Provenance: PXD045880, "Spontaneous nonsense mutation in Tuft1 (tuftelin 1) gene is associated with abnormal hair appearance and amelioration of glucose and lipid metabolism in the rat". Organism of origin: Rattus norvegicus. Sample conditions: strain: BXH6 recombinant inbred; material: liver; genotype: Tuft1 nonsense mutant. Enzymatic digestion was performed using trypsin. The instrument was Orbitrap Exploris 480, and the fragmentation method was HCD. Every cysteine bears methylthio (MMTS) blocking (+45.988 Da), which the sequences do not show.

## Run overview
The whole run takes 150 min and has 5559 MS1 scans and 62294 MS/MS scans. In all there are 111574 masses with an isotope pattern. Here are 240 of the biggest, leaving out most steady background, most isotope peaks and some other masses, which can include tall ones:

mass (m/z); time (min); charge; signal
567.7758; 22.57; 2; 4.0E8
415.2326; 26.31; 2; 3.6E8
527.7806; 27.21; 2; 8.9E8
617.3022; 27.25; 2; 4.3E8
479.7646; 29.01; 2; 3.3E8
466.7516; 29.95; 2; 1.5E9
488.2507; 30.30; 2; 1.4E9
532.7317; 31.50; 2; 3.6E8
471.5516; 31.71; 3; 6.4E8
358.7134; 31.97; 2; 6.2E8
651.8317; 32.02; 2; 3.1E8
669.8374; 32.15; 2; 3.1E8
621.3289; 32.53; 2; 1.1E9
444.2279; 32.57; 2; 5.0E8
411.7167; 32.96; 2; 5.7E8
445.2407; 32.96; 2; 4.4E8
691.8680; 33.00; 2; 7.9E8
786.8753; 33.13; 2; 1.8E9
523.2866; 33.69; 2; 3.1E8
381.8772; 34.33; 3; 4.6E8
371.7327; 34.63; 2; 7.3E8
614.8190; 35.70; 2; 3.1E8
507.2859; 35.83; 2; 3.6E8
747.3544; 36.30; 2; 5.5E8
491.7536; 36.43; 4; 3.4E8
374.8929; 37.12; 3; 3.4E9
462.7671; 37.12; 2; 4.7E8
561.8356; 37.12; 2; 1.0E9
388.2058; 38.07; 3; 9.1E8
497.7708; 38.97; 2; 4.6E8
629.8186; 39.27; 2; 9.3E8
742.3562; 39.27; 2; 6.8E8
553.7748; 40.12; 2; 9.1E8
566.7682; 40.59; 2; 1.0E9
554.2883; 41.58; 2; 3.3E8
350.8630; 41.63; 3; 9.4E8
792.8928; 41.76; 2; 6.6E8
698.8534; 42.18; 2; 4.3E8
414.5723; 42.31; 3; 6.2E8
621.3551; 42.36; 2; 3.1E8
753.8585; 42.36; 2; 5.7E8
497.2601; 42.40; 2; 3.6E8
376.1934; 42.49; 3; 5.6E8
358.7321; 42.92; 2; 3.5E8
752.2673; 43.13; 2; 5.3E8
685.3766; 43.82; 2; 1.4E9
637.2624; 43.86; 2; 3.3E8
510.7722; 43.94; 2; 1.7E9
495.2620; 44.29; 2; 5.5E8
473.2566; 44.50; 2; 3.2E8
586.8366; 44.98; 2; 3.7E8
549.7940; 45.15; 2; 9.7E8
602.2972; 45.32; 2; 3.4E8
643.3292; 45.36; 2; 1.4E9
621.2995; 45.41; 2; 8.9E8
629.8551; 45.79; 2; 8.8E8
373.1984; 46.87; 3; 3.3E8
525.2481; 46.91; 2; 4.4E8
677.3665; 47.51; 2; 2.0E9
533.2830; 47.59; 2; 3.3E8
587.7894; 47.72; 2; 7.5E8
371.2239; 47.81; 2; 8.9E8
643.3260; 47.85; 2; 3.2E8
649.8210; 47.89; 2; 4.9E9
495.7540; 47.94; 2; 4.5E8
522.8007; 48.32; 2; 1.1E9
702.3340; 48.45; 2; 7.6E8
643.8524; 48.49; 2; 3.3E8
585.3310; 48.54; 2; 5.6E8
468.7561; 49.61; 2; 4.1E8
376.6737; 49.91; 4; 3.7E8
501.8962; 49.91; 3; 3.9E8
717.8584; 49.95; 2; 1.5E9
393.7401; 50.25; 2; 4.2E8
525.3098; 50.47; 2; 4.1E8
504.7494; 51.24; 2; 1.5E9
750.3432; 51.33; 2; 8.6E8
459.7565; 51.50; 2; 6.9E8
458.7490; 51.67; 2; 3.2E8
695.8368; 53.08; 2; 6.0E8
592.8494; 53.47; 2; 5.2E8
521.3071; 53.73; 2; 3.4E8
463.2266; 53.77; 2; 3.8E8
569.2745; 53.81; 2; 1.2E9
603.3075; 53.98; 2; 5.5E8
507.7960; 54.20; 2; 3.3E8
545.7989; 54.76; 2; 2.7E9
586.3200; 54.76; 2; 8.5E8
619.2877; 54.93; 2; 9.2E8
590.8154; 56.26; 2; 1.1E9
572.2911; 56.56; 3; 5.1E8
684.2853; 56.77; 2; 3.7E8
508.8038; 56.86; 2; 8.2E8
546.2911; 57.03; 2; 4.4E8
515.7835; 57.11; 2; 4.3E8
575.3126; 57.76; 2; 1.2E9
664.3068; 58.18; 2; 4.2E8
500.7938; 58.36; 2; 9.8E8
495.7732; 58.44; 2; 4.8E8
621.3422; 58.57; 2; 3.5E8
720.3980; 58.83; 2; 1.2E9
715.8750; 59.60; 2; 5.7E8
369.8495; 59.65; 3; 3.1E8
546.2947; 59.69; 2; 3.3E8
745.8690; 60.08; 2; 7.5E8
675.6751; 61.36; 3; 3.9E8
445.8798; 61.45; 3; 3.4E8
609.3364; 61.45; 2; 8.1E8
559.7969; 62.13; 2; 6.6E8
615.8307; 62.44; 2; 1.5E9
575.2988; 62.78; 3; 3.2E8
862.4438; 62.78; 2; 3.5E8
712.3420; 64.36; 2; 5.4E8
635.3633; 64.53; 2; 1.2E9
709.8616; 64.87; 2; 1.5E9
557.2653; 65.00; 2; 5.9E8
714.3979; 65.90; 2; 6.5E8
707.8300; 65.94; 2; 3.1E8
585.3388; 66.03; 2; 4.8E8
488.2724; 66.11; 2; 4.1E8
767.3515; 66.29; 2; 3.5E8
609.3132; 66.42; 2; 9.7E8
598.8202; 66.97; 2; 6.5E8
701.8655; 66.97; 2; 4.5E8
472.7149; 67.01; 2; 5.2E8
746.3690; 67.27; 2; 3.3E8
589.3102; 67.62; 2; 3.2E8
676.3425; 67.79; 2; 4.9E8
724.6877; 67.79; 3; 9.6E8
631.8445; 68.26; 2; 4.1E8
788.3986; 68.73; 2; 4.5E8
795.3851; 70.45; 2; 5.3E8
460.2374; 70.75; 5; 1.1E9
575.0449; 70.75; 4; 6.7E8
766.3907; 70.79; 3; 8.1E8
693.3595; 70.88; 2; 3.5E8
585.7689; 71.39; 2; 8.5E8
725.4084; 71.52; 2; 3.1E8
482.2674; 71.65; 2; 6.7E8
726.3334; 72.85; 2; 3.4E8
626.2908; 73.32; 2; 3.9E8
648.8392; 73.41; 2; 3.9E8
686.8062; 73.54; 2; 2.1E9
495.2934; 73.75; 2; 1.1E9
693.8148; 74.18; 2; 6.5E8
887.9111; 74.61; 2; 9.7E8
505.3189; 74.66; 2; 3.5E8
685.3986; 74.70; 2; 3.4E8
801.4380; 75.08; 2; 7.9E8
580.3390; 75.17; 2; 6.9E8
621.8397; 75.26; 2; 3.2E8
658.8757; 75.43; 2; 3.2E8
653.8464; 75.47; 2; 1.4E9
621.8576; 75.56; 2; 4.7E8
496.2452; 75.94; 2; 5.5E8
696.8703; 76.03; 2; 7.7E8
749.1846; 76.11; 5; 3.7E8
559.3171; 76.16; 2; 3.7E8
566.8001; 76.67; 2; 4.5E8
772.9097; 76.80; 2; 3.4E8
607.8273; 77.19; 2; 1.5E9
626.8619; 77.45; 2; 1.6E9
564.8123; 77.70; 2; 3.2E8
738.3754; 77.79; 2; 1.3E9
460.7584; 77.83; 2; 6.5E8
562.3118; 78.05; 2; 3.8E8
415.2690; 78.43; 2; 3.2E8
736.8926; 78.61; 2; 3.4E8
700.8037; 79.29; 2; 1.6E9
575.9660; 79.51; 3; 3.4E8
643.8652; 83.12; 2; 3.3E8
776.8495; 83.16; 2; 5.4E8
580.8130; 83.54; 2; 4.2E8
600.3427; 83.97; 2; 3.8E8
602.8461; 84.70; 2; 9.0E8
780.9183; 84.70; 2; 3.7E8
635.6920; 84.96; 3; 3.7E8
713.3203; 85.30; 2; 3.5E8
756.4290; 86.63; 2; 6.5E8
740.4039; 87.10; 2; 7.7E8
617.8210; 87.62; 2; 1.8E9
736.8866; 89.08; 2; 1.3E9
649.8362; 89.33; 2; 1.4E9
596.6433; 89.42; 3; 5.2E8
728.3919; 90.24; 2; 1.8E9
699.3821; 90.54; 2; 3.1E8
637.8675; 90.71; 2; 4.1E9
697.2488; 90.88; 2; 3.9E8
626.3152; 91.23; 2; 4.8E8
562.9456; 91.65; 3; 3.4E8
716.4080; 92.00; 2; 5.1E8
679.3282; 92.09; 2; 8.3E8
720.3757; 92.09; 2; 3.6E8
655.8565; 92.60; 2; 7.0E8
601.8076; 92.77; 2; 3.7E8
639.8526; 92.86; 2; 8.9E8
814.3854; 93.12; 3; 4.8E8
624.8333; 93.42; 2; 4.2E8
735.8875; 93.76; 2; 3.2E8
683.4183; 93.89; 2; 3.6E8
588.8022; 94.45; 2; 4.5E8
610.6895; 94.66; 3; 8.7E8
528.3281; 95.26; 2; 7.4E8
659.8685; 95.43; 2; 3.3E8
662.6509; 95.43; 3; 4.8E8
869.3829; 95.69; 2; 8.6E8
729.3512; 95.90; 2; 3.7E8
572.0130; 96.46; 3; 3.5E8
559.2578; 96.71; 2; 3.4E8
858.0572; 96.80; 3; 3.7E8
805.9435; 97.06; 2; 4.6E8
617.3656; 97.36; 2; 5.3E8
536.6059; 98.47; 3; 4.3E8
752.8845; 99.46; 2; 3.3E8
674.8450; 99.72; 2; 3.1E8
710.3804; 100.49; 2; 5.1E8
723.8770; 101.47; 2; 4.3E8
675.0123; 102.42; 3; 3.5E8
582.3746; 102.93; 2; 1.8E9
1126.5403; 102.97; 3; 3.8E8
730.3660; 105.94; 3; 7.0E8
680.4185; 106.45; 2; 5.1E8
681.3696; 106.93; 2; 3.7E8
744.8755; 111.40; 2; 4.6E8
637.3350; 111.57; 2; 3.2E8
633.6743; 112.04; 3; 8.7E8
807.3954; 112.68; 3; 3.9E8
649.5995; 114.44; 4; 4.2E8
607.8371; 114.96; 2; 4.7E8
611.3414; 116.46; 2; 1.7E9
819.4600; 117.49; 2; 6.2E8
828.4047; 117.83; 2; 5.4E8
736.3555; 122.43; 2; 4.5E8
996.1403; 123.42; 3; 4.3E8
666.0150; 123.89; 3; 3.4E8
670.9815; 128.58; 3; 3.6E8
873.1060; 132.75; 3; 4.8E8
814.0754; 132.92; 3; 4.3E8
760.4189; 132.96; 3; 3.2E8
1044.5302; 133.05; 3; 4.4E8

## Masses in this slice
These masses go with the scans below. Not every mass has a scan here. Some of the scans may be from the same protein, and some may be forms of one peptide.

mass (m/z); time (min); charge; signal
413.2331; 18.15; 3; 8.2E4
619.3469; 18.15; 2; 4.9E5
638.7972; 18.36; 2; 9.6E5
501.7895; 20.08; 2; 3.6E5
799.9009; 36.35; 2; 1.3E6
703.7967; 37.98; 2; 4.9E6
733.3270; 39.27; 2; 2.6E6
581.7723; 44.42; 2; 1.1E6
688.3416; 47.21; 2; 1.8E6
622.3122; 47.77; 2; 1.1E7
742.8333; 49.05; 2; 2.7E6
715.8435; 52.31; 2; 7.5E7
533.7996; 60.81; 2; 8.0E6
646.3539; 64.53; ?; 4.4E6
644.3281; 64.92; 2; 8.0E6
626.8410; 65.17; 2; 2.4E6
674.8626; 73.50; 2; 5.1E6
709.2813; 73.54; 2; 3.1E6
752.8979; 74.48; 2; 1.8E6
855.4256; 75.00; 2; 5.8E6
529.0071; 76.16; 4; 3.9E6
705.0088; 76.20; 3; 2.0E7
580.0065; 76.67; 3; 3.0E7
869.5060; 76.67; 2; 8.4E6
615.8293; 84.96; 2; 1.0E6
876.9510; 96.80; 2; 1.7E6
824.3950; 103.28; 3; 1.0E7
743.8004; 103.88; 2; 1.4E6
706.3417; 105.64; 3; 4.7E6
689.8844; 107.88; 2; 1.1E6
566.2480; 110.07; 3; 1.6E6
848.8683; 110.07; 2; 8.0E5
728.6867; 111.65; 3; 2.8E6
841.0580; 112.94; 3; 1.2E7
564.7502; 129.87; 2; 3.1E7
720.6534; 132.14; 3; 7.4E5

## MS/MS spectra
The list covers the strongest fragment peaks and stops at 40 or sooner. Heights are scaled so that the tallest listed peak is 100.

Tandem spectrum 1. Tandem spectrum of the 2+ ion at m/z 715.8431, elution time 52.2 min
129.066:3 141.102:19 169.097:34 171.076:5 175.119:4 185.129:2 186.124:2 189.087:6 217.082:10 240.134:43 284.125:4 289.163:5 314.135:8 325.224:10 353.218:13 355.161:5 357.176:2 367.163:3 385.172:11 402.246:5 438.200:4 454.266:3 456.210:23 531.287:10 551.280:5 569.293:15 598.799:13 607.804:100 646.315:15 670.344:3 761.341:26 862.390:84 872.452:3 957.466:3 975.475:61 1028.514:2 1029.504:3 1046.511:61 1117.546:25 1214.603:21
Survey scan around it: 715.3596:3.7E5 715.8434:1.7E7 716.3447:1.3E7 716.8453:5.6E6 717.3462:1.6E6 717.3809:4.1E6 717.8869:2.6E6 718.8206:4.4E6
Top hit: TDPAALTDDEINR
ID confidence: very high, 99%
From: C-1-tetrahydrofolate synthase, cytoplasmic (Mthfd1, P27653)
Peak labels: [(141.102, "internal PA-CO"), (169.097, "internal PA"), (175.119, "y1"), (185.129, "internal AL"), (189.087, "a2"), (217.082, "b2"), (240.134, "internal PAA"), (284.125, "internal DPA"), (289.163, "y2"), (314.135, "b3"), (353.218, "internal PAAL"), (355.161, "internal DPAA"), (357.176, "a4"), (367.163, "b4-H2O"), (385.172, "b4"), (402.246, "y3"), (438.200, "b5-H2O"), (454.266, "internal PAALT"), (456.210, "b5"), (531.287, "y4"), (551.280, "b6-H2O"), (569.293, "b6"), (598.799, "y11-H2O²⁺"), (607.804, "y11²⁺"), (646.315, "y5"), (670.344, "b7"), (761.341, "y6"), (862.390, "y7"), (957.466, "y8-H2O"), (975.475, "y8"), (1046.511, "y9"), (1117.546, "y10"), (1214.603, "y11")]

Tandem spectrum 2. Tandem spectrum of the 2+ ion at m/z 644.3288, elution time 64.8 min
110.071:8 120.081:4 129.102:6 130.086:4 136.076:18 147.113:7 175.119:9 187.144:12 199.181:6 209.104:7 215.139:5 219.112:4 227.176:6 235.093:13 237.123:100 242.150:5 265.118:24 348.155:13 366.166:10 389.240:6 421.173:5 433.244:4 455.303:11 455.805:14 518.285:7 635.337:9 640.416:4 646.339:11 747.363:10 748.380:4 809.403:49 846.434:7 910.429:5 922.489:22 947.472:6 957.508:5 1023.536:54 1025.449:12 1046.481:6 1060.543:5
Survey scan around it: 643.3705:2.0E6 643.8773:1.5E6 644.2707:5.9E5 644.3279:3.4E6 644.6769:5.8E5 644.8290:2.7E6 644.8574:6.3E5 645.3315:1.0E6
Top hit: TYTIYQELEK
ID confidence: very high, 99%
From: Tyrosine--tRNA ligase, cytoplasmic (Yars1, Q4KM49)
Peak labels: [(129.102, "y1-H2O"), (130.086, "y1-NH3"), (136.076, "immonium Y"), (147.113, "y1"), (187.144, "internal TI-CO"), (215.139, "internal TI"), (237.123, "a2"), (265.118, "b2"), (348.155, "b3-H2O"), (366.166, "b3"), (389.240, "y3"), (421.173, "internal YQE"), (518.285, "y4"), (646.339, "y5"), (809.403, "y6"), (922.489, "y7"), (1023.536, "y8")]

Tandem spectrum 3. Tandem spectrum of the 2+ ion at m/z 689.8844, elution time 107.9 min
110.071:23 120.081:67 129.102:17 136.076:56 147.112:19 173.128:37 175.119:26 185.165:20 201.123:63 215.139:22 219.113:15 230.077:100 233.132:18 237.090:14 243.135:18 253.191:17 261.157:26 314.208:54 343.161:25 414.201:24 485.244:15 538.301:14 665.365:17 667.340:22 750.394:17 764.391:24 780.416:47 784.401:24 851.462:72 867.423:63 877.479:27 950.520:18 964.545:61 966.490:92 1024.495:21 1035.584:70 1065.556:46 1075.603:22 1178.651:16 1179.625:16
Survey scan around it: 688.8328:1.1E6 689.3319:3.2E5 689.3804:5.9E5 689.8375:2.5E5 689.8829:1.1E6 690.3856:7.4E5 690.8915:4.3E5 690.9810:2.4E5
Top hit: SLLVVSDLFTER
ID confidence: very high, 99%
From: Huntingtin (Htt, G3V9P7)
Peak labels: [(120.081, "immonium F"), (173.128, "a2"), (175.119, "y1"), (201.123, "b2"), (314.208, "b3"), (665.365, "y5"), (867.423, "y7"), (966.490, "y8"), (1065.556, "y9"), (1075.603, "b10"), (1178.651, "y10")]

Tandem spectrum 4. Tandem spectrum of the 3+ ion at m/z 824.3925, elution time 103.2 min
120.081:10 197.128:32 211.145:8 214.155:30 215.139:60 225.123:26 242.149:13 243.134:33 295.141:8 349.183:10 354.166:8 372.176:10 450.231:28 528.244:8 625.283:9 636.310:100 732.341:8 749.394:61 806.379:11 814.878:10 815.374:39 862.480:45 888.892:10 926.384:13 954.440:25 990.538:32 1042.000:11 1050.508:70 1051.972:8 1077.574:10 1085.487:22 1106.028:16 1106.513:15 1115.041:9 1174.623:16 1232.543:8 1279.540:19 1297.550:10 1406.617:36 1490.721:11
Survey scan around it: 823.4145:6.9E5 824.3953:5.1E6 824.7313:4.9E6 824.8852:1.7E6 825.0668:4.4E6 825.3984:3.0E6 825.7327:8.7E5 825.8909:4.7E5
Top hit: ELEPLLCHSDNPSQLIWTSSR
ID confidence: very high, 99%
From: 3-keto-steroid reductase/17-beta-hydroxysteroid dehydrogenase 7 (Hsd17b7, Q62904)
Peak labels: [(211.145, "internal PL"), (214.155, "internal QL-CO"), (215.139, "a2"), (225.123, "b2-H2O"), (242.149, "internal QL"), (243.134, "b2"), (349.183, "y3"), (354.166, "b3-H2O"), (372.176, "b3"), (450.231, "y4"), (636.310, "y5"), (749.394, "y6"), (862.480, "y7"), (888.892, "y15²⁺"), (990.538, "y8"), (1042.000, "y18-NH3²⁺"), (1050.508, "y18²⁺"), (1077.574, "y9"), (1106.028, "y19-H2O²⁺"), (1106.513, "y19-NH3²⁺"), (1174.623, "y10"), (1279.540, "b11-H2O"), (1297.550, "b11"), (1490.721, "y13")]

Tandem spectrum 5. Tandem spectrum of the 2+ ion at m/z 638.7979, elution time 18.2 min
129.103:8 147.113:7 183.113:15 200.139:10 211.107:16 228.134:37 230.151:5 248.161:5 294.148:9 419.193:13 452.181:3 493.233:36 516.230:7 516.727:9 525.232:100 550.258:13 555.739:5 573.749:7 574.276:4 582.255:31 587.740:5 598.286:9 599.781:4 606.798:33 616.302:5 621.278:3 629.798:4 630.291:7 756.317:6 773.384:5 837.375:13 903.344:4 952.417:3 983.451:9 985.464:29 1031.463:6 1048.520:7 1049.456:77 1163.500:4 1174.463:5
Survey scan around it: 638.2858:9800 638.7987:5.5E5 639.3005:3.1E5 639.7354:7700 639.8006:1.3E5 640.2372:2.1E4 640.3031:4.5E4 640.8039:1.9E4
Top hit: INPDEREEM(ox)K
ID confidence: very high, 99%
From: Glutamate--cysteine ligase regulatory subunit (Gclm, P48508)
Peak labels: [(129.103, "y1-H2O"), (147.113, "y1"), (200.139, "a2"), (211.107, "b2-NH3"), (228.134, "b2"), (230.151, "y2-CH4SO"), (294.148, "y2"), (419.193, "y6²⁺"), (493.233, "y8-CH4SO²⁺"), (516.230, "y8-H2O²⁺"), (516.727, "y8-H2O²⁺ M+1"), (525.232, "y8²⁺"), (550.258, "y9-CH4SO²⁺"), (582.255, "y9²⁺"), (606.798, "precursor-CH4SO²⁺"), (756.317, "internal PDEREE"), (773.384, "y6-CH4SO"), (837.375, "y6"), (983.451, "b8"), (985.464, "y8-CH4SO"), (1049.456, "y8"), (1163.500, "y9")]

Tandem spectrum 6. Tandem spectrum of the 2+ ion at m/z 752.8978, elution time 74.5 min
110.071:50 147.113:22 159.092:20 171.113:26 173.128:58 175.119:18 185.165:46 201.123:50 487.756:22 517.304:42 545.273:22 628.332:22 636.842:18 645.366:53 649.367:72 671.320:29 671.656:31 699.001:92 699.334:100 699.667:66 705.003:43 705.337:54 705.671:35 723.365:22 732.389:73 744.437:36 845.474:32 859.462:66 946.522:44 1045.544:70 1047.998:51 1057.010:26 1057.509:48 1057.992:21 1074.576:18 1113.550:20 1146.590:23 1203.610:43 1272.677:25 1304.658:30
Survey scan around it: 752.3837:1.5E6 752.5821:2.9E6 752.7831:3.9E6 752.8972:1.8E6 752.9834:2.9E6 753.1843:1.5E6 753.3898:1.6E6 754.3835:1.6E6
Top hit: SLTGTWDVQTLQR
ID confidence: very high, 99%
From: Ab2-450 (Man2b2, Q7TP34)
Peak labels: [(159.092, "immonium W"), (173.128, "a2"), (175.119, "y1"), (201.123, "b2"), (517.304, "y4"), (645.366, "y5"), (744.437, "y6"), (859.462, "y7"), (1045.544, "y8"), (1146.590, "y9"), (1203.610, "y10"), (1304.658, "y11")]

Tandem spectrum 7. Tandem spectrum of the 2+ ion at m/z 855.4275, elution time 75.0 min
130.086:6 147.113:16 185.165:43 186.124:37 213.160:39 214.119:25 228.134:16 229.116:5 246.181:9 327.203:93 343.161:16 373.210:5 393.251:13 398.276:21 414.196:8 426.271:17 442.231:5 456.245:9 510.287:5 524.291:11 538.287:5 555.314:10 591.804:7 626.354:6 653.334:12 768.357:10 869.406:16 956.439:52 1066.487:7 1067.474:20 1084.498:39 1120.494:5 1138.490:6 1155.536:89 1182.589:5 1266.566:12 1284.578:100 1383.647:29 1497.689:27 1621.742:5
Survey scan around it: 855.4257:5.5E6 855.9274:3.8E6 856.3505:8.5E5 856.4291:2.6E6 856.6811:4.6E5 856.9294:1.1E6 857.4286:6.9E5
Top hit: VLNVEAQSTDEMFVK
ID confidence: very high, 99%
From: Isoform 2 of Leukocyte surface antigen CD47 (Cd47, P97829-2) (or a close relative)
Peak labels: [(130.086, "y1-NH3"), (147.113, "y1"), (185.165, "a2"), (186.124, "internal NV-CO"), (213.160, "b2"), (214.119, "internal NV"), (228.134, "internal LN"), (229.116, "internal VE"), (246.181, "y2"), (327.203, "b3"), (343.161, "internal NVE"), (393.251, "y3"), (398.276, "a4"), (414.196, "internal NVEA"), (426.271, "b4"), (456.245, "internal LNVE"), (524.291, "y4"), (538.287, "b5-NH3"), (555.314, "b5"), (626.354, "b6"), (653.334, "y5"), (768.357, "y6"), (869.406, "y7"), (956.439, "y8"), (1066.487, "y9-H2O"), (1067.474, "y9-NH3"), (1084.498, "y9"), (1155.536, "y10"), (1266.566, "y11-H2O"), (1284.578, "y11"), (1383.647, "y12"), (1497.689, "y13")]

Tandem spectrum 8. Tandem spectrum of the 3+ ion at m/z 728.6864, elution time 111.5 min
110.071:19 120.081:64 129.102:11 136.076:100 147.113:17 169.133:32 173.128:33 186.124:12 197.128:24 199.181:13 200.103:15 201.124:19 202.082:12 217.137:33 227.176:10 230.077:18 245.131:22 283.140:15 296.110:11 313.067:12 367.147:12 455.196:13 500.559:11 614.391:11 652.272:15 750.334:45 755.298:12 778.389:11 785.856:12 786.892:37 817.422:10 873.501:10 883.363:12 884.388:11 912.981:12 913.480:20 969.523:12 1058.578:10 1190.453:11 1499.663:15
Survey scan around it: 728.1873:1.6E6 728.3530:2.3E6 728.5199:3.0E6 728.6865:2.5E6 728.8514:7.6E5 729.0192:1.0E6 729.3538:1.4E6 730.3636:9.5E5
Top hit: SLYCVPANMTQLFLESGHK
ID confidence: high, 90%
From: Eukaryotic translation initiation factor 2D (Eif2d, Q5PPG7)
Peak labels: [(110.071, "immonium H"), (120.081, "immonium F"), (129.102, "y1-H2O"), (136.076, "immonium Y"), (147.113, "y1"), (169.133, "internal VP-CO"), (173.128, "a2"), (197.128, "internal VP"), (201.124, "b2"), (283.140, "internal PAN"), (313.067, "internal YC"), (778.389, "y14-NH3²⁺"), (786.892, "y14²⁺"), (817.422, "y7"), (913.480, "y8-NH3")]

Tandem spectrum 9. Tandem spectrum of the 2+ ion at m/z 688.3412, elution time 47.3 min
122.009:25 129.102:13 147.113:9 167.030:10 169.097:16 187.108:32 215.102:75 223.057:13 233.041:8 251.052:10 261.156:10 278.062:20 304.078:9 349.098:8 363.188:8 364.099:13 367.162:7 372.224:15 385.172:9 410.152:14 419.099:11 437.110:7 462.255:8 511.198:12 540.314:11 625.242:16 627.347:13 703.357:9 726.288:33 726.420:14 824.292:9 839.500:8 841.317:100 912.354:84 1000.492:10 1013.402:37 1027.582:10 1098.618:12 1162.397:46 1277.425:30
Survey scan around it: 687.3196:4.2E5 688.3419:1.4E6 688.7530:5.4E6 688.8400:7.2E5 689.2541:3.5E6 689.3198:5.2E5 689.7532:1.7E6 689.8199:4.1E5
Top hit: CQASTIVSPAPGAK
ID confidence: very high, 99%
From: Eukaryotic translation initiation factor 2D (Eif2d, Q5PPG7)
Peak labels: [(122.009, "a1"), (129.102, "y1-H2O"), (147.113, "y1"), (278.062, "b2"), (349.098, "b3"), (372.224, "y4"), (540.314, "y6"), (627.347, "y7"), (726.420, "y8"), (839.500, "y9"), (1027.582, "y11"), (1098.618, "y12")]

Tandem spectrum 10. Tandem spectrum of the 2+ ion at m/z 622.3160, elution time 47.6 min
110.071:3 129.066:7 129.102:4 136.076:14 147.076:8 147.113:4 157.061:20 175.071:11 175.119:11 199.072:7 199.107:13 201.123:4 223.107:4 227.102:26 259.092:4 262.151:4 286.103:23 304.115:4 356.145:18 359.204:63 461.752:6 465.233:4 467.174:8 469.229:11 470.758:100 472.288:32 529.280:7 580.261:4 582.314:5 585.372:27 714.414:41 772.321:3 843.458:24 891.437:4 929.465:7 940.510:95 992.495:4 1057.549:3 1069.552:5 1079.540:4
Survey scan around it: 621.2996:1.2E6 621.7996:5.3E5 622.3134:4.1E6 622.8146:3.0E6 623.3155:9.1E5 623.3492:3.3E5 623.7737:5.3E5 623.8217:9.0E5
Top hit: SSEPEEIIPSR
ID confidence: very high, 99%
From: Tyrosine--tRNA ligase, cytoplasmic (Yars1, Q4KM49)
Peak labels: [(147.076, "a2"), (157.061, "b2-H2O"), (175.071, "b2"), (175.119, "y1"), (199.107, "internal EP-CO"), (227.102, "internal EP"), (259.092, "internal EE"), (262.151, "y2"), (286.103, "b3-H2O"), (304.115, "b3"), (356.145, "internal EPE"), (359.204, "y3"), (461.752, "y8-H2O²⁺"), (469.229, "internal PEEI"), (470.758, "y8²⁺"), (472.288, "y4"), (582.314, "internal PEEII"), (585.372, "y5"), (714.414, "y6"), (843.458, "y7"), (940.510, "y8"), (1069.552, "y9")]

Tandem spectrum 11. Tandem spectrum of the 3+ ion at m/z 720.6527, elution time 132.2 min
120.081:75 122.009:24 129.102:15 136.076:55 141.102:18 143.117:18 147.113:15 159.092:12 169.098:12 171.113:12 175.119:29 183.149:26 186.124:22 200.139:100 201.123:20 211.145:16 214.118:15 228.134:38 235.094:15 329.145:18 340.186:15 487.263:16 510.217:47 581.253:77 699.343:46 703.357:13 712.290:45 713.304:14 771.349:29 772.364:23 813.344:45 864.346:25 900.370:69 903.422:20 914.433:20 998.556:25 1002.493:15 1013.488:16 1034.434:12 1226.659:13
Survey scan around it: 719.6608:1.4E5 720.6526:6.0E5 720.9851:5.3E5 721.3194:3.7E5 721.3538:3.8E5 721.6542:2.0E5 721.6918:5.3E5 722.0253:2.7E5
Top hit: NLPIENTTDCLSTMASVCR
ID confidence: high, 90%
From: Fam49b protein (Cyrib, B2GUZ9)
Peak labels: [(175.119, "y1"), (200.139, "a2"), (228.134, "b2"), (340.186, "internal PIE"), (510.217, "y4"), (581.253, "y5"), (712.290, "y6"), (813.344, "y7"), (900.370, "y8")]

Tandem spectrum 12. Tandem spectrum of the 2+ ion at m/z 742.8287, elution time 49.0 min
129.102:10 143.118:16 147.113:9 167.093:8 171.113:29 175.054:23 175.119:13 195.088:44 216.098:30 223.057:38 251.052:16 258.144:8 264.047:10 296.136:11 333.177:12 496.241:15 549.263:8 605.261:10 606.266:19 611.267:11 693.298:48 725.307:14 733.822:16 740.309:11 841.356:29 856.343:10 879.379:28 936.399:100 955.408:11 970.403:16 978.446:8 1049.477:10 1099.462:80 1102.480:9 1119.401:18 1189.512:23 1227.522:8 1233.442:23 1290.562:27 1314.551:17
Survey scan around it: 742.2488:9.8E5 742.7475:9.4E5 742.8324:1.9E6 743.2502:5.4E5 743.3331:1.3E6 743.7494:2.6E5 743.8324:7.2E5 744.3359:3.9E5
Top hit: GHTSFVNSCYPAR
ID confidence: very high, 99%
From: U5 small nuclear ribonucleoprotein 40 kDa protein (Snrnp40, D4A944)
Peak labels: [(167.093, "a2"), (175.119, "y1"), (195.088, "b2"), (296.136, "b3"), (733.822, "precursor-H2O²⁺"), (856.343, "y7"), (955.408, "y8"), (1102.480, "y9"), (1189.512, "y10"), (1290.562, "y11")]
Probably mixed in: TCNCETEDYGEK (2+), giving y1 147.113, b2 251.052, y3 333.177, y4 496.241, y5 611.267, y6 740.309, y7 841.356, y8 970.403, y9 1119.401, y10 1233.442

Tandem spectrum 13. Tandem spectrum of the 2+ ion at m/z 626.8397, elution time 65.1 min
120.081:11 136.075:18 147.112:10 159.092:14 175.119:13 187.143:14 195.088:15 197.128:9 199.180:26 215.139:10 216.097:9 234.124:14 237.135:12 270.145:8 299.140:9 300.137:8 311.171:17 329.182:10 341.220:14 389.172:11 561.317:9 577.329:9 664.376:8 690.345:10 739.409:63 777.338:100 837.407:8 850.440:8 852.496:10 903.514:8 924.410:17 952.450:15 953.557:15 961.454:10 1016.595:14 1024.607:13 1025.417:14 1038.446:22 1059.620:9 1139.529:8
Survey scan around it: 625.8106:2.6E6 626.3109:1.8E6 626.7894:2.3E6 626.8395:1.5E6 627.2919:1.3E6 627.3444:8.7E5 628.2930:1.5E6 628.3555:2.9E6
Top hit: MPATLPQPELR
ID confidence: very high, 99%
From: Anoctamin (Ano10, A0ABK0LE79)
Peak labels: [(175.119, "y1"), (300.137, "b3"), (561.317, "y10²⁺"), (739.409, "y6"), (852.496, "y7"), (953.557, "y8")]

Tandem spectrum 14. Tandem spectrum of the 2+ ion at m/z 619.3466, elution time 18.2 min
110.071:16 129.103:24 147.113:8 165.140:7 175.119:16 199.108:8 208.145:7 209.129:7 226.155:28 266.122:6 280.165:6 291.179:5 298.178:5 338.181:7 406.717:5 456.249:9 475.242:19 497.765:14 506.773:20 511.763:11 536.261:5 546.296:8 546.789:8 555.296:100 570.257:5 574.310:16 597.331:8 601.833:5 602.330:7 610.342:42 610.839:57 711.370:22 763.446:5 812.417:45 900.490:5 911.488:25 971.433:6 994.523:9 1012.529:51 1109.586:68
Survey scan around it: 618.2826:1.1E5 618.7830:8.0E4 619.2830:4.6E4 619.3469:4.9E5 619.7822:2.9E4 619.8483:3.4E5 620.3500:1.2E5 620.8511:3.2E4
Top hit: KPTVTHVHYR
ID confidence: very high, 99%
From: Lysophosphatidylglycerol acyltransferase 1 (Lpgat1, A0ABK0LHI9)
Peak labels: [(110.071, "immonium H"), (175.119, "y1"), (199.108, "internal PT"), (208.145, "b2-H2O"), (209.129, "b2-NH3"), (226.155, "b2"), (280.165, "internal PTV-H2O"), (298.178, "internal PTV"), (338.181, "y2"), (456.249, "y7²⁺"), (475.242, "y3"), (497.765, "y8-H2O²⁺"), (506.773, "y8²⁺"), (546.296, "y9-H2O²⁺"), (546.789, "y9-NH3²⁺"), (555.296, "y9²⁺"), (574.310, "y4"), (610.342, "precursor-H2O²⁺"), (610.839, "precursor-H2O²⁺ M+1"), (711.370, "y5"), (763.446, "b7"), (812.417, "y6"), (911.488, "y7"), (994.523, "y8-H2O"), (1012.529, "y8"), (1109.586, "y9")]

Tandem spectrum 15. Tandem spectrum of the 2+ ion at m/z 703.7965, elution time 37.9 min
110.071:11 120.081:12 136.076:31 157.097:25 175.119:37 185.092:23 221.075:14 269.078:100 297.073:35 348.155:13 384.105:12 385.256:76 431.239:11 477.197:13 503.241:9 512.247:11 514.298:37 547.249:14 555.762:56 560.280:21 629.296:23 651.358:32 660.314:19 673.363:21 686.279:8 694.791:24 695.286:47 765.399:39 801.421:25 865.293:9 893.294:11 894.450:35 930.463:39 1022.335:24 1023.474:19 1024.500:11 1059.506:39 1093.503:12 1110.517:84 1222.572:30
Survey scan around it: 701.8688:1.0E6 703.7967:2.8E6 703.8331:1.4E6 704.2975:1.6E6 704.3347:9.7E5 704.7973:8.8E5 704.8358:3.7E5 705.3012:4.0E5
Top hit: CFSEENHEPLR
ID confidence: very high, 99%
From: Vacuolar protein sorting-associated protein 35 (Vps35, A0A8I6AI89)
Peak labels: [(110.071, "immonium H"), (120.081, "immonium F"), (175.119, "y1"), (269.078, "a2"), (297.073, "b2"), (384.105, "b3"), (385.256, "y3"), (503.241, "y8-H2O²⁺"), (512.247, "y8²⁺"), (514.298, "y4"), (547.249, "y9-NH3²⁺"), (555.762, "y9²⁺"), (629.296, "y10²⁺"), (651.358, "y5"), (694.791, "precursor-H2O²⁺"), (695.286, "precursor-NH3²⁺"), (765.399, "y6"), (865.293, "a7"), (893.294, "b7"), (894.450, "y7"), (1022.335, "b8"), (1110.517, "y9")]
Probably mixed in: SPYEEQLEQQR (2+), giving b2 185.092, b3 348.155, y3 431.239, b4 477.197, y4 560.280, y5 673.363, y6 801.421, y7 930.463, y8 1059.506, y9 1222.572

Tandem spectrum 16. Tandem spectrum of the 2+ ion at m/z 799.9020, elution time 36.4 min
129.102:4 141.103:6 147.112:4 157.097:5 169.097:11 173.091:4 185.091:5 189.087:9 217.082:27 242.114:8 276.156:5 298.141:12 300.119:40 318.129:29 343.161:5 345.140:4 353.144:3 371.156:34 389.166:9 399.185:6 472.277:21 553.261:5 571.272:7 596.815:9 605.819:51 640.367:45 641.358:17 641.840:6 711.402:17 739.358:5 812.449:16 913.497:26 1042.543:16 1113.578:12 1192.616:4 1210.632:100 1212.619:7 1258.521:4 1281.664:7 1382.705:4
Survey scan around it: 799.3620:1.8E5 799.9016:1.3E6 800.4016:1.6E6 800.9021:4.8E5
Top hit: SETAPAETTAPAPVEK
ID confidence: very high, 99%
From: Histone H1.5 (H1-5, D3ZBN0)
Peak labels: [(129.102, "y1-H2O"), (141.103, "internal AP-CO"), (147.112, "y1"), (169.097, "internal AP"), (173.091, "internal TA"), (189.087, "a2"), (217.082, "b2"), (276.156, "y2"), (298.141, "internal PAE"), (300.119, "b3-H2O"), (318.129, "b3"), (371.156, "b4-H2O"), (389.166, "b4"), (399.185, "internal ETAP"), (472.277, "y4"), (571.272, "internal PAETTA"), (596.815, "y12-H2O²⁺"), (605.819, "y12²⁺"), (640.367, "y6"), (711.402, "y7"), (812.449, "y8"), (913.497, "y9"), (1042.543, "y10"), (1113.578, "y11"), (1192.616, "y12-H2O"), (1210.632, "y12"), (1281.664, "y13"), (1382.705, "y14")]

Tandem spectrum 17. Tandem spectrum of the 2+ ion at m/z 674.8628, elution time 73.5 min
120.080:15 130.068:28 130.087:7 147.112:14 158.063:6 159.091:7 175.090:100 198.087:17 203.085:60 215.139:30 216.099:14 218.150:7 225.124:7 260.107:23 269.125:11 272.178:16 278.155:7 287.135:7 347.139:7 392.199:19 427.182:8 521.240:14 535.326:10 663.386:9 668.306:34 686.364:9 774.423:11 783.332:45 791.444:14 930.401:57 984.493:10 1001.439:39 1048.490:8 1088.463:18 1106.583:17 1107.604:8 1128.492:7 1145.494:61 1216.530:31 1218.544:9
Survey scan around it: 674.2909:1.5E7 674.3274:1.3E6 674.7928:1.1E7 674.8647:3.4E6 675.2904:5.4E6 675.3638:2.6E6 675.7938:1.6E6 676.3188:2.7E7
Top hit: ELSDIQQGFLAK
ID confidence: very high, 99%
From: BAG family molecular chaperone regulator 1 (Bag1, B0K019)
Peak labels: [(120.080, "immonium F"), (130.087, "y1-NH3"), (147.112, "y1"), (215.139, "a2"), (218.150, "y2"), (225.124, "b2-H2O"), (427.182, "b4-H2O"), (535.326, "y5"), (663.386, "y6"), (774.423, "y7-NH3"), (791.444, "y7"), (1106.583, "y10")]
Probably mixed in: MAGSAFDFENMK (2+), giving b2 203.085, b3 260.107, y2 278.155, b4 347.139, y3 392.199, y4 521.240, y5 668.306, y6 783.332, y7 930.401, y8 1001.439, y10 1145.494, y11 1216.530

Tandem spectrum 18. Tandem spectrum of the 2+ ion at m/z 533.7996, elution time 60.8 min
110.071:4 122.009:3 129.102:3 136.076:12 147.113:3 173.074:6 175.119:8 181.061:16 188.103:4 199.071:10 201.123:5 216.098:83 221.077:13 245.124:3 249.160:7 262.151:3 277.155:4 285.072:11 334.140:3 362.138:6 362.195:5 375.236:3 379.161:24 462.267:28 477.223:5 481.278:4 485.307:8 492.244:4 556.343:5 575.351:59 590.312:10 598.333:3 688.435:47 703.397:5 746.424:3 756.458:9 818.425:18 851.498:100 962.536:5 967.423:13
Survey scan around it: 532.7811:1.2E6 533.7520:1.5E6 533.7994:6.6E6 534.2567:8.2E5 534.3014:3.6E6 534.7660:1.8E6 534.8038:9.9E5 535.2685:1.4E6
Top hit: SQYILSISR
ID confidence: very high, 99%
From: Kynurenine 3-monooxygenase (Kmo, O88867)
Peak labels: [(136.076, "immonium Y"), (175.119, "y1"), (188.103, "a2"), (199.071, "b2-NH3"), (201.123, "internal LS"), (216.098, "b2"), (245.124, "y2-NH3"), (249.160, "internal YI-CO"), (262.151, "y2"), (277.155, "internal YI"), (362.138, "b3-NH3"), (375.236, "y3"), (379.161, "b3"), (462.267, "y4"), (481.278, "y8-H2O²⁺"), (492.244, "b4"), (575.351, "y5"), (688.435, "y6"), (851.498, "y7"), (962.536, "y8-NH3")]

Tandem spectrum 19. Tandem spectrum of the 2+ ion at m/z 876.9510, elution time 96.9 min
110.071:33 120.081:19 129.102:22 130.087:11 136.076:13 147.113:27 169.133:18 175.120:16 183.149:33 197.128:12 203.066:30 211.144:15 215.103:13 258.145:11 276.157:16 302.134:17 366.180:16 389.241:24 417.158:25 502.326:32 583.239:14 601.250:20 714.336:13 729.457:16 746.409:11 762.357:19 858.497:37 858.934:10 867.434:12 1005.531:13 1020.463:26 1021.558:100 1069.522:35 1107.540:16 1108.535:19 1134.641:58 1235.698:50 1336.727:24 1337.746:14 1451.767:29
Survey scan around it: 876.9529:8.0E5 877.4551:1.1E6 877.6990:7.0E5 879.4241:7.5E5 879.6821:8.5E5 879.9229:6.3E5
Top hit: SDVDTTLYEQVLLEK
ID confidence: very high, 99%
From: Anoctamin (Ano10, A0ABK0LE79)
Peak labels: [(129.102, "y1-H2O"), (130.087, "y1-NH3"), (136.076, "immonium Y"), (147.113, "y1"), (203.066, "b2"), (215.103, "internal DV"), (258.145, "y2-H2O"), (276.157, "y2"), (302.134, "b3"), (389.241, "y3"), (417.158, "b4"), (502.326, "y4"), (601.250, "b6-H2O"), (714.336, "b7-H2O"), (729.457, "y6"), (858.497, "y7"), (1021.558, "y8"), (1134.641, "y9"), (1235.698, "y10"), (1336.727, "y11"), (1451.767, "y12")]

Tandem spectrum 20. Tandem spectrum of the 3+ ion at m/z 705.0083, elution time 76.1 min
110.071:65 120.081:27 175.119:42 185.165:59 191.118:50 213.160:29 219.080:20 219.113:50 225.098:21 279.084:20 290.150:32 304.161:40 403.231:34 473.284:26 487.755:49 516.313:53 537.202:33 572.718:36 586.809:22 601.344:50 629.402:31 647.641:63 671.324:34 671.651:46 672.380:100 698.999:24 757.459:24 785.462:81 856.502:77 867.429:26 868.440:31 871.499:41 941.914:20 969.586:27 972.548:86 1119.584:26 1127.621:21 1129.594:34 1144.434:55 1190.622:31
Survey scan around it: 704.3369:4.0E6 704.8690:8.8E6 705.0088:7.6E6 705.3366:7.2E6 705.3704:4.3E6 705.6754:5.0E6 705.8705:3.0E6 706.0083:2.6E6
Top hit: CTHWAEGGQGALALAQAVQR
ID confidence: high, 90%
From: C-1-tetrahydrofolate synthase, cytoplasmic (Mthfd1, P27653)
Peak labels: [(110.071, "immonium H"), (175.119, "y1"), (473.284, "y4"), (537.202, "b10²⁺"), (572.718, "b11²⁺"), (601.344, "y5"), (672.380, "y6"), (698.999, "precursor-H2O³⁺"), (785.462, "y7"), (856.502, "y8"), (969.586, "y9"), (1144.434, "b11")]
Probably mixed in: AFAM(ox)TNQILVER (2+), giving b2 219.113, b3 290.150, y2 304.161, y3 403.231, y4 516.313, y5 629.402, y6 757.459, y7 871.499, y8 972.548, y9 1119.584, y10 1190.622

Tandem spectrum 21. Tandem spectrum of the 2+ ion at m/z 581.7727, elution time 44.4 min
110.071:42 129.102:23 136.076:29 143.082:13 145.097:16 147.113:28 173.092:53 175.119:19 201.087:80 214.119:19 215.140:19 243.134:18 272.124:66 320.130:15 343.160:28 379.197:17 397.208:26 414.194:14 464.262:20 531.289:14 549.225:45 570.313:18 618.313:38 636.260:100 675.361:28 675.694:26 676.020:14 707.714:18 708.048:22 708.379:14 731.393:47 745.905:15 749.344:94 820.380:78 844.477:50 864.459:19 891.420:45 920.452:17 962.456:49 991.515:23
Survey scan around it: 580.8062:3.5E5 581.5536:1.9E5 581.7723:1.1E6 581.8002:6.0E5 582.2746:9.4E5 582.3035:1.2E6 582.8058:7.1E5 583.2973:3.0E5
Top hit: AEAAALSPQCR
ID confidence: very high, 99%
From: Epithelial splicing regulatory protein 2 (Esrp2, B2RYJ8)
Peak labels: [(143.082, "internal AA"), (173.092, "a2"), (175.119, "y1"), (201.087, "b2"), (214.119, "internal AAA"), (272.124, "b3"), (343.160, "b4"), (414.194, "b5"), (549.225, "y4"), (636.260, "y5"), (749.344, "y6"), (820.380, "y7"), (891.420, "y8"), (962.456, "y9")]
Probably mixed in: ATM(ox)LIENVEK (2+), giving y1 147.113, b3 320.130, y5 618.313, y6 731.393, y7 844.477, y8 991.515

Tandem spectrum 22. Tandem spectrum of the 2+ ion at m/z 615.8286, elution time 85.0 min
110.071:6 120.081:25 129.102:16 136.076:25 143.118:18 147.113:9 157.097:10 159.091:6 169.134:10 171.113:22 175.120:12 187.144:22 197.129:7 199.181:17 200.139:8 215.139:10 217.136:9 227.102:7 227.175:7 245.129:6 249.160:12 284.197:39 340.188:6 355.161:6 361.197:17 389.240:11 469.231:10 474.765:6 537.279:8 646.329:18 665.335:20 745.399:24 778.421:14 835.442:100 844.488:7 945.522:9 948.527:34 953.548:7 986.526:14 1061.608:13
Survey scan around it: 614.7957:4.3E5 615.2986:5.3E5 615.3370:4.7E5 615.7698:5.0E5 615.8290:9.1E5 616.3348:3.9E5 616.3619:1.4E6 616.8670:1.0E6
Top hit: GVESIVAVDWR
ID confidence: very high, 99%
From: Eukaryotic translation initiation factor 2D (Eif2d, Q5PPG7)
Peak labels: [(129.102, "a2"), (157.097, "b2"), (159.091, "immonium W"), (175.120, "y1"), (355.161, "b4-H2O"), (361.197, "y2"), (646.329, "y5"), (745.399, "y6"), (945.522, "y8")]

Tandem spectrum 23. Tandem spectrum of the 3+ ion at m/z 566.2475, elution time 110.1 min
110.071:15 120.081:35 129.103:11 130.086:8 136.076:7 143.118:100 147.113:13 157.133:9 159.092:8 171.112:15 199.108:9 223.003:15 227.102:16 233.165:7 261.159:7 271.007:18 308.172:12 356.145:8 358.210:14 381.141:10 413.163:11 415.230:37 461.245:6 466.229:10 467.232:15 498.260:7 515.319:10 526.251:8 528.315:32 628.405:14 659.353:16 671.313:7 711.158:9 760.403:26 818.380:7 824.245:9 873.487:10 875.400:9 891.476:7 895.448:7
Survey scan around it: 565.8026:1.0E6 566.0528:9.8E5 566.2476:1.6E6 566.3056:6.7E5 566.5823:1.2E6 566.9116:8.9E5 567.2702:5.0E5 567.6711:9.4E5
Top hit: CCPEEGILTMLGPNK
ID confidence: very high, 99%
From: Kynurenine 3-monooxygenase (Kmo, O88867)
Peak labels: [(129.103, "y1-H2O"), (130.086, "y1-NH3"), (147.113, "y1"), (261.159, "y2"), (271.007, "a2"), (356.145, "internal PEE"), (358.210, "y3"), (415.230, "y4"), (526.251, "internal PEEGI"), (528.315, "y5"), (659.353, "y6"), (711.158, "b6"), (760.403, "y7"), (824.245, "b7"), (873.487, "y8")]

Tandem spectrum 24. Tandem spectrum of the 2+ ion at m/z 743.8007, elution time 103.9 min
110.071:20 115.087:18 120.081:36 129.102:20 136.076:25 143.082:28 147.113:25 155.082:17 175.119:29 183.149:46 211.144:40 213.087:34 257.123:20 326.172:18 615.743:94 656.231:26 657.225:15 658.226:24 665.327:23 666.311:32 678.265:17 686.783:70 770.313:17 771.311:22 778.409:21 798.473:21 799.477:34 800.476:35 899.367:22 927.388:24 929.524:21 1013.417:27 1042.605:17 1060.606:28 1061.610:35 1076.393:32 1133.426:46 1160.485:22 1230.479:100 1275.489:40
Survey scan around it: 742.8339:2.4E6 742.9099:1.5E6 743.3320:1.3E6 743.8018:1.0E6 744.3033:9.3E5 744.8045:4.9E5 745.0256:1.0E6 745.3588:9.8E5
Top hit: AANPGCCLEDFVR
ID confidence: very high, 99%
From: Rab3 GTPase-activating protein catalytic subunit (Fragments) (Rab3gap1, P69735)
Peak labels: [(115.087, "a2"), (120.081, "immonium F"), (143.082, "b2"), (175.119, "y1"), (257.123, "b3"), (615.743, "y10²⁺"), (665.327, "y5"), (778.409, "y6"), (1133.426, "y9"), (1230.479, "y10")]

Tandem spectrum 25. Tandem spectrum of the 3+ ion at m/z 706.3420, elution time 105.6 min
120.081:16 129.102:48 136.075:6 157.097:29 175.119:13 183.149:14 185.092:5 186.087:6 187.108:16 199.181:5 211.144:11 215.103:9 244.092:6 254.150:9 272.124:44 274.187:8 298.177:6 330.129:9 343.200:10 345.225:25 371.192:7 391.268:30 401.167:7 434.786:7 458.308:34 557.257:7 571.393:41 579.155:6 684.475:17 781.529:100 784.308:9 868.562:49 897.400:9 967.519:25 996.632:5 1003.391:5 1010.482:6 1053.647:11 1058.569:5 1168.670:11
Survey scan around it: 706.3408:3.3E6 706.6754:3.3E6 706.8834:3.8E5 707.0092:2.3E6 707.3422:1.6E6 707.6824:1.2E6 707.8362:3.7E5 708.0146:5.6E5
Top hit: GVDVDACNEDGQSPLLLAVR
ID confidence: very high, 99%
From: 60 kDa lysophospholipase (Aspg, O88202)
Peak labels: [(129.102, "a2"), (157.097, "b2"), (175.119, "y1"), (183.149, "internal PL-CO"), (185.092, "internal SP"), (186.087, "internal GQ"), (187.108, "internal VD-CO"), (211.144, "internal PL"), (215.103, "internal VD"), (244.092, "internal NE"), (272.124, "b3"), (274.187, "y2"), (298.177, "internal SPL"), (330.129, "internal DVD"), (343.200, "a4"), (345.225, "y3"), (371.192, "b4"), (391.268, "y7²⁺"), (401.167, "internal DVDA"), (434.786, "y8²⁺"), (458.308, "y4"), (557.257, "b6"), (571.393, "y5"), (684.475, "y6"), (781.529, "y7"), (868.562, "y8"), (1053.647, "y10"), (1168.670, "y11")]

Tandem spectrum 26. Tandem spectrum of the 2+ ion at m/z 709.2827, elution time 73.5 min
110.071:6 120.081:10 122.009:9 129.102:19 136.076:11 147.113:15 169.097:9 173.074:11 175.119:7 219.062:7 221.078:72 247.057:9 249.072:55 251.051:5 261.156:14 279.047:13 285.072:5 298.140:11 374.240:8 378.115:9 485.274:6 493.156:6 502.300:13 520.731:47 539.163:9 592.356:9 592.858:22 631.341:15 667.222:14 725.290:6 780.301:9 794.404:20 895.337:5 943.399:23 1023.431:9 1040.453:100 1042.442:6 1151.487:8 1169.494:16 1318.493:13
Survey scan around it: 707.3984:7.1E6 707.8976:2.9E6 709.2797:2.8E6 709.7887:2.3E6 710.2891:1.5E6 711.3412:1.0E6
Top hit: VCEPCYEQLNK
ID confidence: very high, 99%
From: Hepatocyte growth factor-regulated tyrosine kinase substrate (Hgs, Q9JJ50)
Peak labels: [(129.102, "y1-H2O"), (136.076, "immonium Y"), (147.113, "y1"), (219.062, "internal PC-CO"), (221.078, "a2"), (247.057, "internal PC"), (249.072, "b2"), (251.051, "internal CE-CO"), (261.156, "y2"), (279.047, "internal CE"), (374.240, "y3"), (378.115, "b3"), (485.274, "y4-NH3"), (502.300, "y4"), (520.731, "y8²⁺"), (539.163, "internal EPCY"), (631.341, "y5"), (667.222, "internal PCYEQ"), (780.301, "internal PCYEQL"), (794.404, "y6"), (943.399, "y7"), (1023.431, "y8-NH3"), (1040.453, "y8"), (1151.487, "y9-H2O"), (1169.494, "y9"), (1318.493, "y10")]

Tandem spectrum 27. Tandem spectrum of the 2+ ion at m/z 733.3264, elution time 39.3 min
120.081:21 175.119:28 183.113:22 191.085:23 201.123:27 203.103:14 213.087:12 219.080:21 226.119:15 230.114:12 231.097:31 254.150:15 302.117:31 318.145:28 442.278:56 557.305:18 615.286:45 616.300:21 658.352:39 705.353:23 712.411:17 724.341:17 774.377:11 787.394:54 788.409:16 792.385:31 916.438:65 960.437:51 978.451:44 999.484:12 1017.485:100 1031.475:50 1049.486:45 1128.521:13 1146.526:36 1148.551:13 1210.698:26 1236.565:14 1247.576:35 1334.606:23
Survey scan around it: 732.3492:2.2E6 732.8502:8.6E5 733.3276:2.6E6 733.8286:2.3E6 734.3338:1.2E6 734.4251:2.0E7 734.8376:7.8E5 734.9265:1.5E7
Top hit: MSTETEETDGPLR
ID confidence: very high, 99%
From: Ubiquitin carboxyl-terminal hydrolase 15 (Usp15, Q9R085)
Peak labels: [(175.119, "y1"), (191.085, "a2"), (203.103, "internal TE-CO"), (213.087, "internal TE-H2O"), (219.080, "b2"), (231.097, "internal TE"), (302.117, "b3-H2O"), (442.278, "y4"), (557.305, "y5"), (615.286, "y11-H2O²⁺"), (658.352, "y6"), (787.394, "y7"), (916.438, "y8"), (999.484, "y9-H2O"), (1017.485, "y9"), (1128.521, "y10-H2O"), (1146.526, "y10"), (1247.576, "y11"), (1334.606, "y12")]

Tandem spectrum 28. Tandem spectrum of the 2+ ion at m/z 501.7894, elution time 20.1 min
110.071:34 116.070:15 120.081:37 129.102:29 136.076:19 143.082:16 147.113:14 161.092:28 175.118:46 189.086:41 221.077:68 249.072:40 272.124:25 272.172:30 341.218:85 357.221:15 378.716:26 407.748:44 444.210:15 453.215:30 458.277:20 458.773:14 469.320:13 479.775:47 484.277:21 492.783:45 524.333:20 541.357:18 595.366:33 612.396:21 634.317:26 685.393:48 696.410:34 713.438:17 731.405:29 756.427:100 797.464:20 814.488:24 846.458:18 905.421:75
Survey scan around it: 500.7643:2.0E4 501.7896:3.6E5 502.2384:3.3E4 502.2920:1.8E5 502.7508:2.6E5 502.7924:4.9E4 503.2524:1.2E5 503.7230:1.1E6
Top hit: STTTALRPR
ID confidence: very high, 99%
From: Ab2-450 (Man2b2, Q7TP34)
Peak labels: [(161.092, "a2"), (175.118, "y1"), (189.086, "b2"), (272.124, "b3-H2O"), (272.172, "y2"), (357.221, "y6²⁺"), (407.748, "y7²⁺"), (444.210, "b5-H2O"), (458.277, "y8²⁺"), (492.783, "precursor-H2O²⁺"), (524.333, "y4-NH3"), (541.357, "y4"), (595.366, "y5-NH3"), (612.396, "y5"), (696.410, "y6-NH3"), (713.438, "y6"), (731.405, "b7"), (797.464, "y7-NH3"), (814.488, "y7")]

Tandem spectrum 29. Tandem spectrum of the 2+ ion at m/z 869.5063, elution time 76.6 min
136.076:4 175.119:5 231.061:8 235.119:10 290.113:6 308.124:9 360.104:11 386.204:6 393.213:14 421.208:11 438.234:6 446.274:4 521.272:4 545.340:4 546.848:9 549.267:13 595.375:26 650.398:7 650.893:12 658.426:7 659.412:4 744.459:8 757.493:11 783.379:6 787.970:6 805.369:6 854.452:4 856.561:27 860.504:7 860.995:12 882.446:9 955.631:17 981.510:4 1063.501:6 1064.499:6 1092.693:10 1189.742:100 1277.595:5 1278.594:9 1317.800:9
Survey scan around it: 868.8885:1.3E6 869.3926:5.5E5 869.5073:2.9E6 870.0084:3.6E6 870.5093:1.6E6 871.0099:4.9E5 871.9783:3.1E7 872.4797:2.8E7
Top hit: YSGLQPHVVVLVATVR
ID confidence: very high, 99%
From: C-1-tetrahydrofolate synthase, cytoplasmic (Mthfd1, P27653)
Peak labels: [(136.076, "immonium Y"), (175.119, "y1"), (235.119, "internal PH"), (290.113, "b3-H2O"), (308.124, "b3"), (386.204, "internal SGLQ"), (393.213, "a4"), (421.208, "b4"), (446.274, "y4"), (521.272, "a5"), (545.340, "y5"), (546.848, "y10²⁺"), (549.267, "b5"), (595.375, "y11²⁺"), (650.398, "y12-H2O²⁺"), (650.893, "y12-NH3²⁺"), (658.426, "y6"), (744.459, "y14²⁺"), (757.493, "y7"), (783.379, "b7"), (787.970, "y15²⁺"), (854.452, "a8"), (856.561, "y8"), (860.504, "precursor-H2O²⁺"), (860.995, "precursor-NH3²⁺"), (882.446, "b8"), (955.631, "y9"), (981.510, "b9"), (1092.693, "y10"), (1189.742, "y11"), (1317.800, "y12")]

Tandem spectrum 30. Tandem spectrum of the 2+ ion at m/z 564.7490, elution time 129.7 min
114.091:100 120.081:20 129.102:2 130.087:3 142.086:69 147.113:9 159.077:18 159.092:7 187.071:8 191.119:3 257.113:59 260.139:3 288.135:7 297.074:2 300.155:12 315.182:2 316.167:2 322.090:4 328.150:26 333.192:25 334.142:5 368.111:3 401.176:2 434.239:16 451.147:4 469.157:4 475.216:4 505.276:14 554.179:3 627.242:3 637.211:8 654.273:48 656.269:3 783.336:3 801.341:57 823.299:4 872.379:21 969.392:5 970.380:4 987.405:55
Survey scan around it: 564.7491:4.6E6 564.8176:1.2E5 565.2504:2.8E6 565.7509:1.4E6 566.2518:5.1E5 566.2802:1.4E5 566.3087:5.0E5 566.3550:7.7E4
Top hit: (ac)-VDAFCATWK
ID confidence: very high, 99%
From: Fatty acid-binding protein, brain (Fabp7, P55051)
Peak labels: [(114.091, "a1"), (120.081, "immonium F"), (129.102, "y1-H2O"), (130.087, "y1-NH3"), (142.086, "b1"), (147.113, "y1"), (159.077, "internal DA-CO"), (159.092, "immonium W"), (187.071, "internal DA"), (257.113, "b2"), (260.139, "internal TW-CO"), (288.135, "internal TW"), (297.074, "internal FC"), (300.155, "a3"), (315.182, "y2-H2O"), (316.167, "y2-NH3"), (322.090, "internal CAT"), (328.150, "b3"), (333.192, "y2"), (334.142, "internal DAF"), (368.111, "internal AFC"), (401.176, "y6²⁺"), (434.239, "y3"), (469.157, "internal FCAT"), (475.216, "b4"), (505.276, "y4"), (654.273, "y5"), (783.336, "y6-H2O"), (801.341, "y6"), (872.379, "y7"), (969.392, "y8-H2O"), (970.380, "y8-NH3"), (987.405, "y8")]

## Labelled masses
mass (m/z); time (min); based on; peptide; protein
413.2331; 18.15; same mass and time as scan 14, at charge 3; KPTVTHVHYR; Lpgat1
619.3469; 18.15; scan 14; KPTVTHVHYR; Lpgat1
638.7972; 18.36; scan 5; INPDEREEM(ox)K; Gclm
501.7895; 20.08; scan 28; STTTALRPR; Man2b2
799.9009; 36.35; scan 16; SETAPAETTAPAPVEK; H1-5
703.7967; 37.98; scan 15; CFSEENHEPLR; Vps35
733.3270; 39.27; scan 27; MSTETEETDGPLR; Usp15
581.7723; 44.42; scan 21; AEAAALSPQCR; Esrp2
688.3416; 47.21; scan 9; CQASTIVSPAPGAK; Eif2d
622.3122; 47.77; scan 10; SSEPEEIIPSR; Yars1
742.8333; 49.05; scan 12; GHTSFVNSCYPAR; Snrnp40
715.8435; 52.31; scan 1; TDPAALTDDEINR; Mthfd1
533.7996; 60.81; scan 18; SQYILSISR; Kmo
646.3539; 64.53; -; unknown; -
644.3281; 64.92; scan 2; TYTIYQELEK; Yars1
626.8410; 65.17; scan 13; MPATLPQPELR; Ano10
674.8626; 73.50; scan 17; ELSDIQQGFLAK; Bag1
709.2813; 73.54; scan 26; VCEPCYEQLNK; Hgs
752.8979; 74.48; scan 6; SLTGTWDVQTLQR; Man2b2
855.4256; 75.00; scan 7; VLNVEAQSTDEMFVK; Cd47 (or a close relative)
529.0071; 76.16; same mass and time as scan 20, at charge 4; CTHWAEGGQGALALAQAVQR; Mthfd1
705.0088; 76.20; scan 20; CTHWAEGGQGALALAQAVQR; Mthfd1
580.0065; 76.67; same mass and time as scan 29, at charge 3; YSGLQPHVVVLVATVR; Mthfd1
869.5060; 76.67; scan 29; YSGLQPHVVVLVATVR; Mthfd1
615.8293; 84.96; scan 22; GVESIVAVDWR; Eif2d
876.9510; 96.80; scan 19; SDVDTTLYEQVLLEK; Ano10
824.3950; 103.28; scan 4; ELEPLLCHSDNPSQLIWTSSR; Hsd17b7
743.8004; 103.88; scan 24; AANPGCCLEDFVR; Rab3gap1
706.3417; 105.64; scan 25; GVDVDACNEDGQSPLLLAVR; Aspg
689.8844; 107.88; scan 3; SLLVVSDLFTER; Htt
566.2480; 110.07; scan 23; CCPEEGILTMLGPNK; Kmo
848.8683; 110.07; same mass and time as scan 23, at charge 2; CCPEEGILTMLGPNK; Kmo
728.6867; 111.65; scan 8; SLYCVPANMTQLFLESGHK; Eif2d
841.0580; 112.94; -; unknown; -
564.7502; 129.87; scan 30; (ac)-VDAFCATWK; Fabp7
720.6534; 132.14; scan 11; NLPIENTTDCLSTMASVCR; Cyrib

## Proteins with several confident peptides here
- Scans 1, 20 and 29: 3 peptides of C-1-tetrahydrofolate synthase, cytoplasmic (Mthfd1, P27653). These scans cover residues 505-517, 687-702 and 785-804 of its 935 residues.
- Scans 2 and 10: 2 peptides of Tyrosine--tRNA ligase, cytoplasmic (Yars1, Q4KM49). These scans cover residues 288-297 and 357-367 of its 528 residues.
- Scans 6 and 28: 2 peptides of Ab2-450 (Man2b2, Q7TP34). These scans cover residues 1004-1012 and 1177-1189 of its 1449 residues.
- Scans 8, 9 and 22: 3 peptides of Eukaryotic translation initiation factor 2D (Eif2d, Q5PPG7). These scans cover residues 325-335, 370-388 and 515-528 of its 570 residues.
- Scans 13 and 19: 2 peptides of Anoctamin (Ano10, A0ABK0LE79). These scans cover residues 628-642 and 819-829 of its 844 residues.
- Scans 18 and 23: 2 peptides of Kynurenine 3-monooxygenase (Kmo, O88867). These scans cover residues 103-111 and 139-153 of its 478 residues.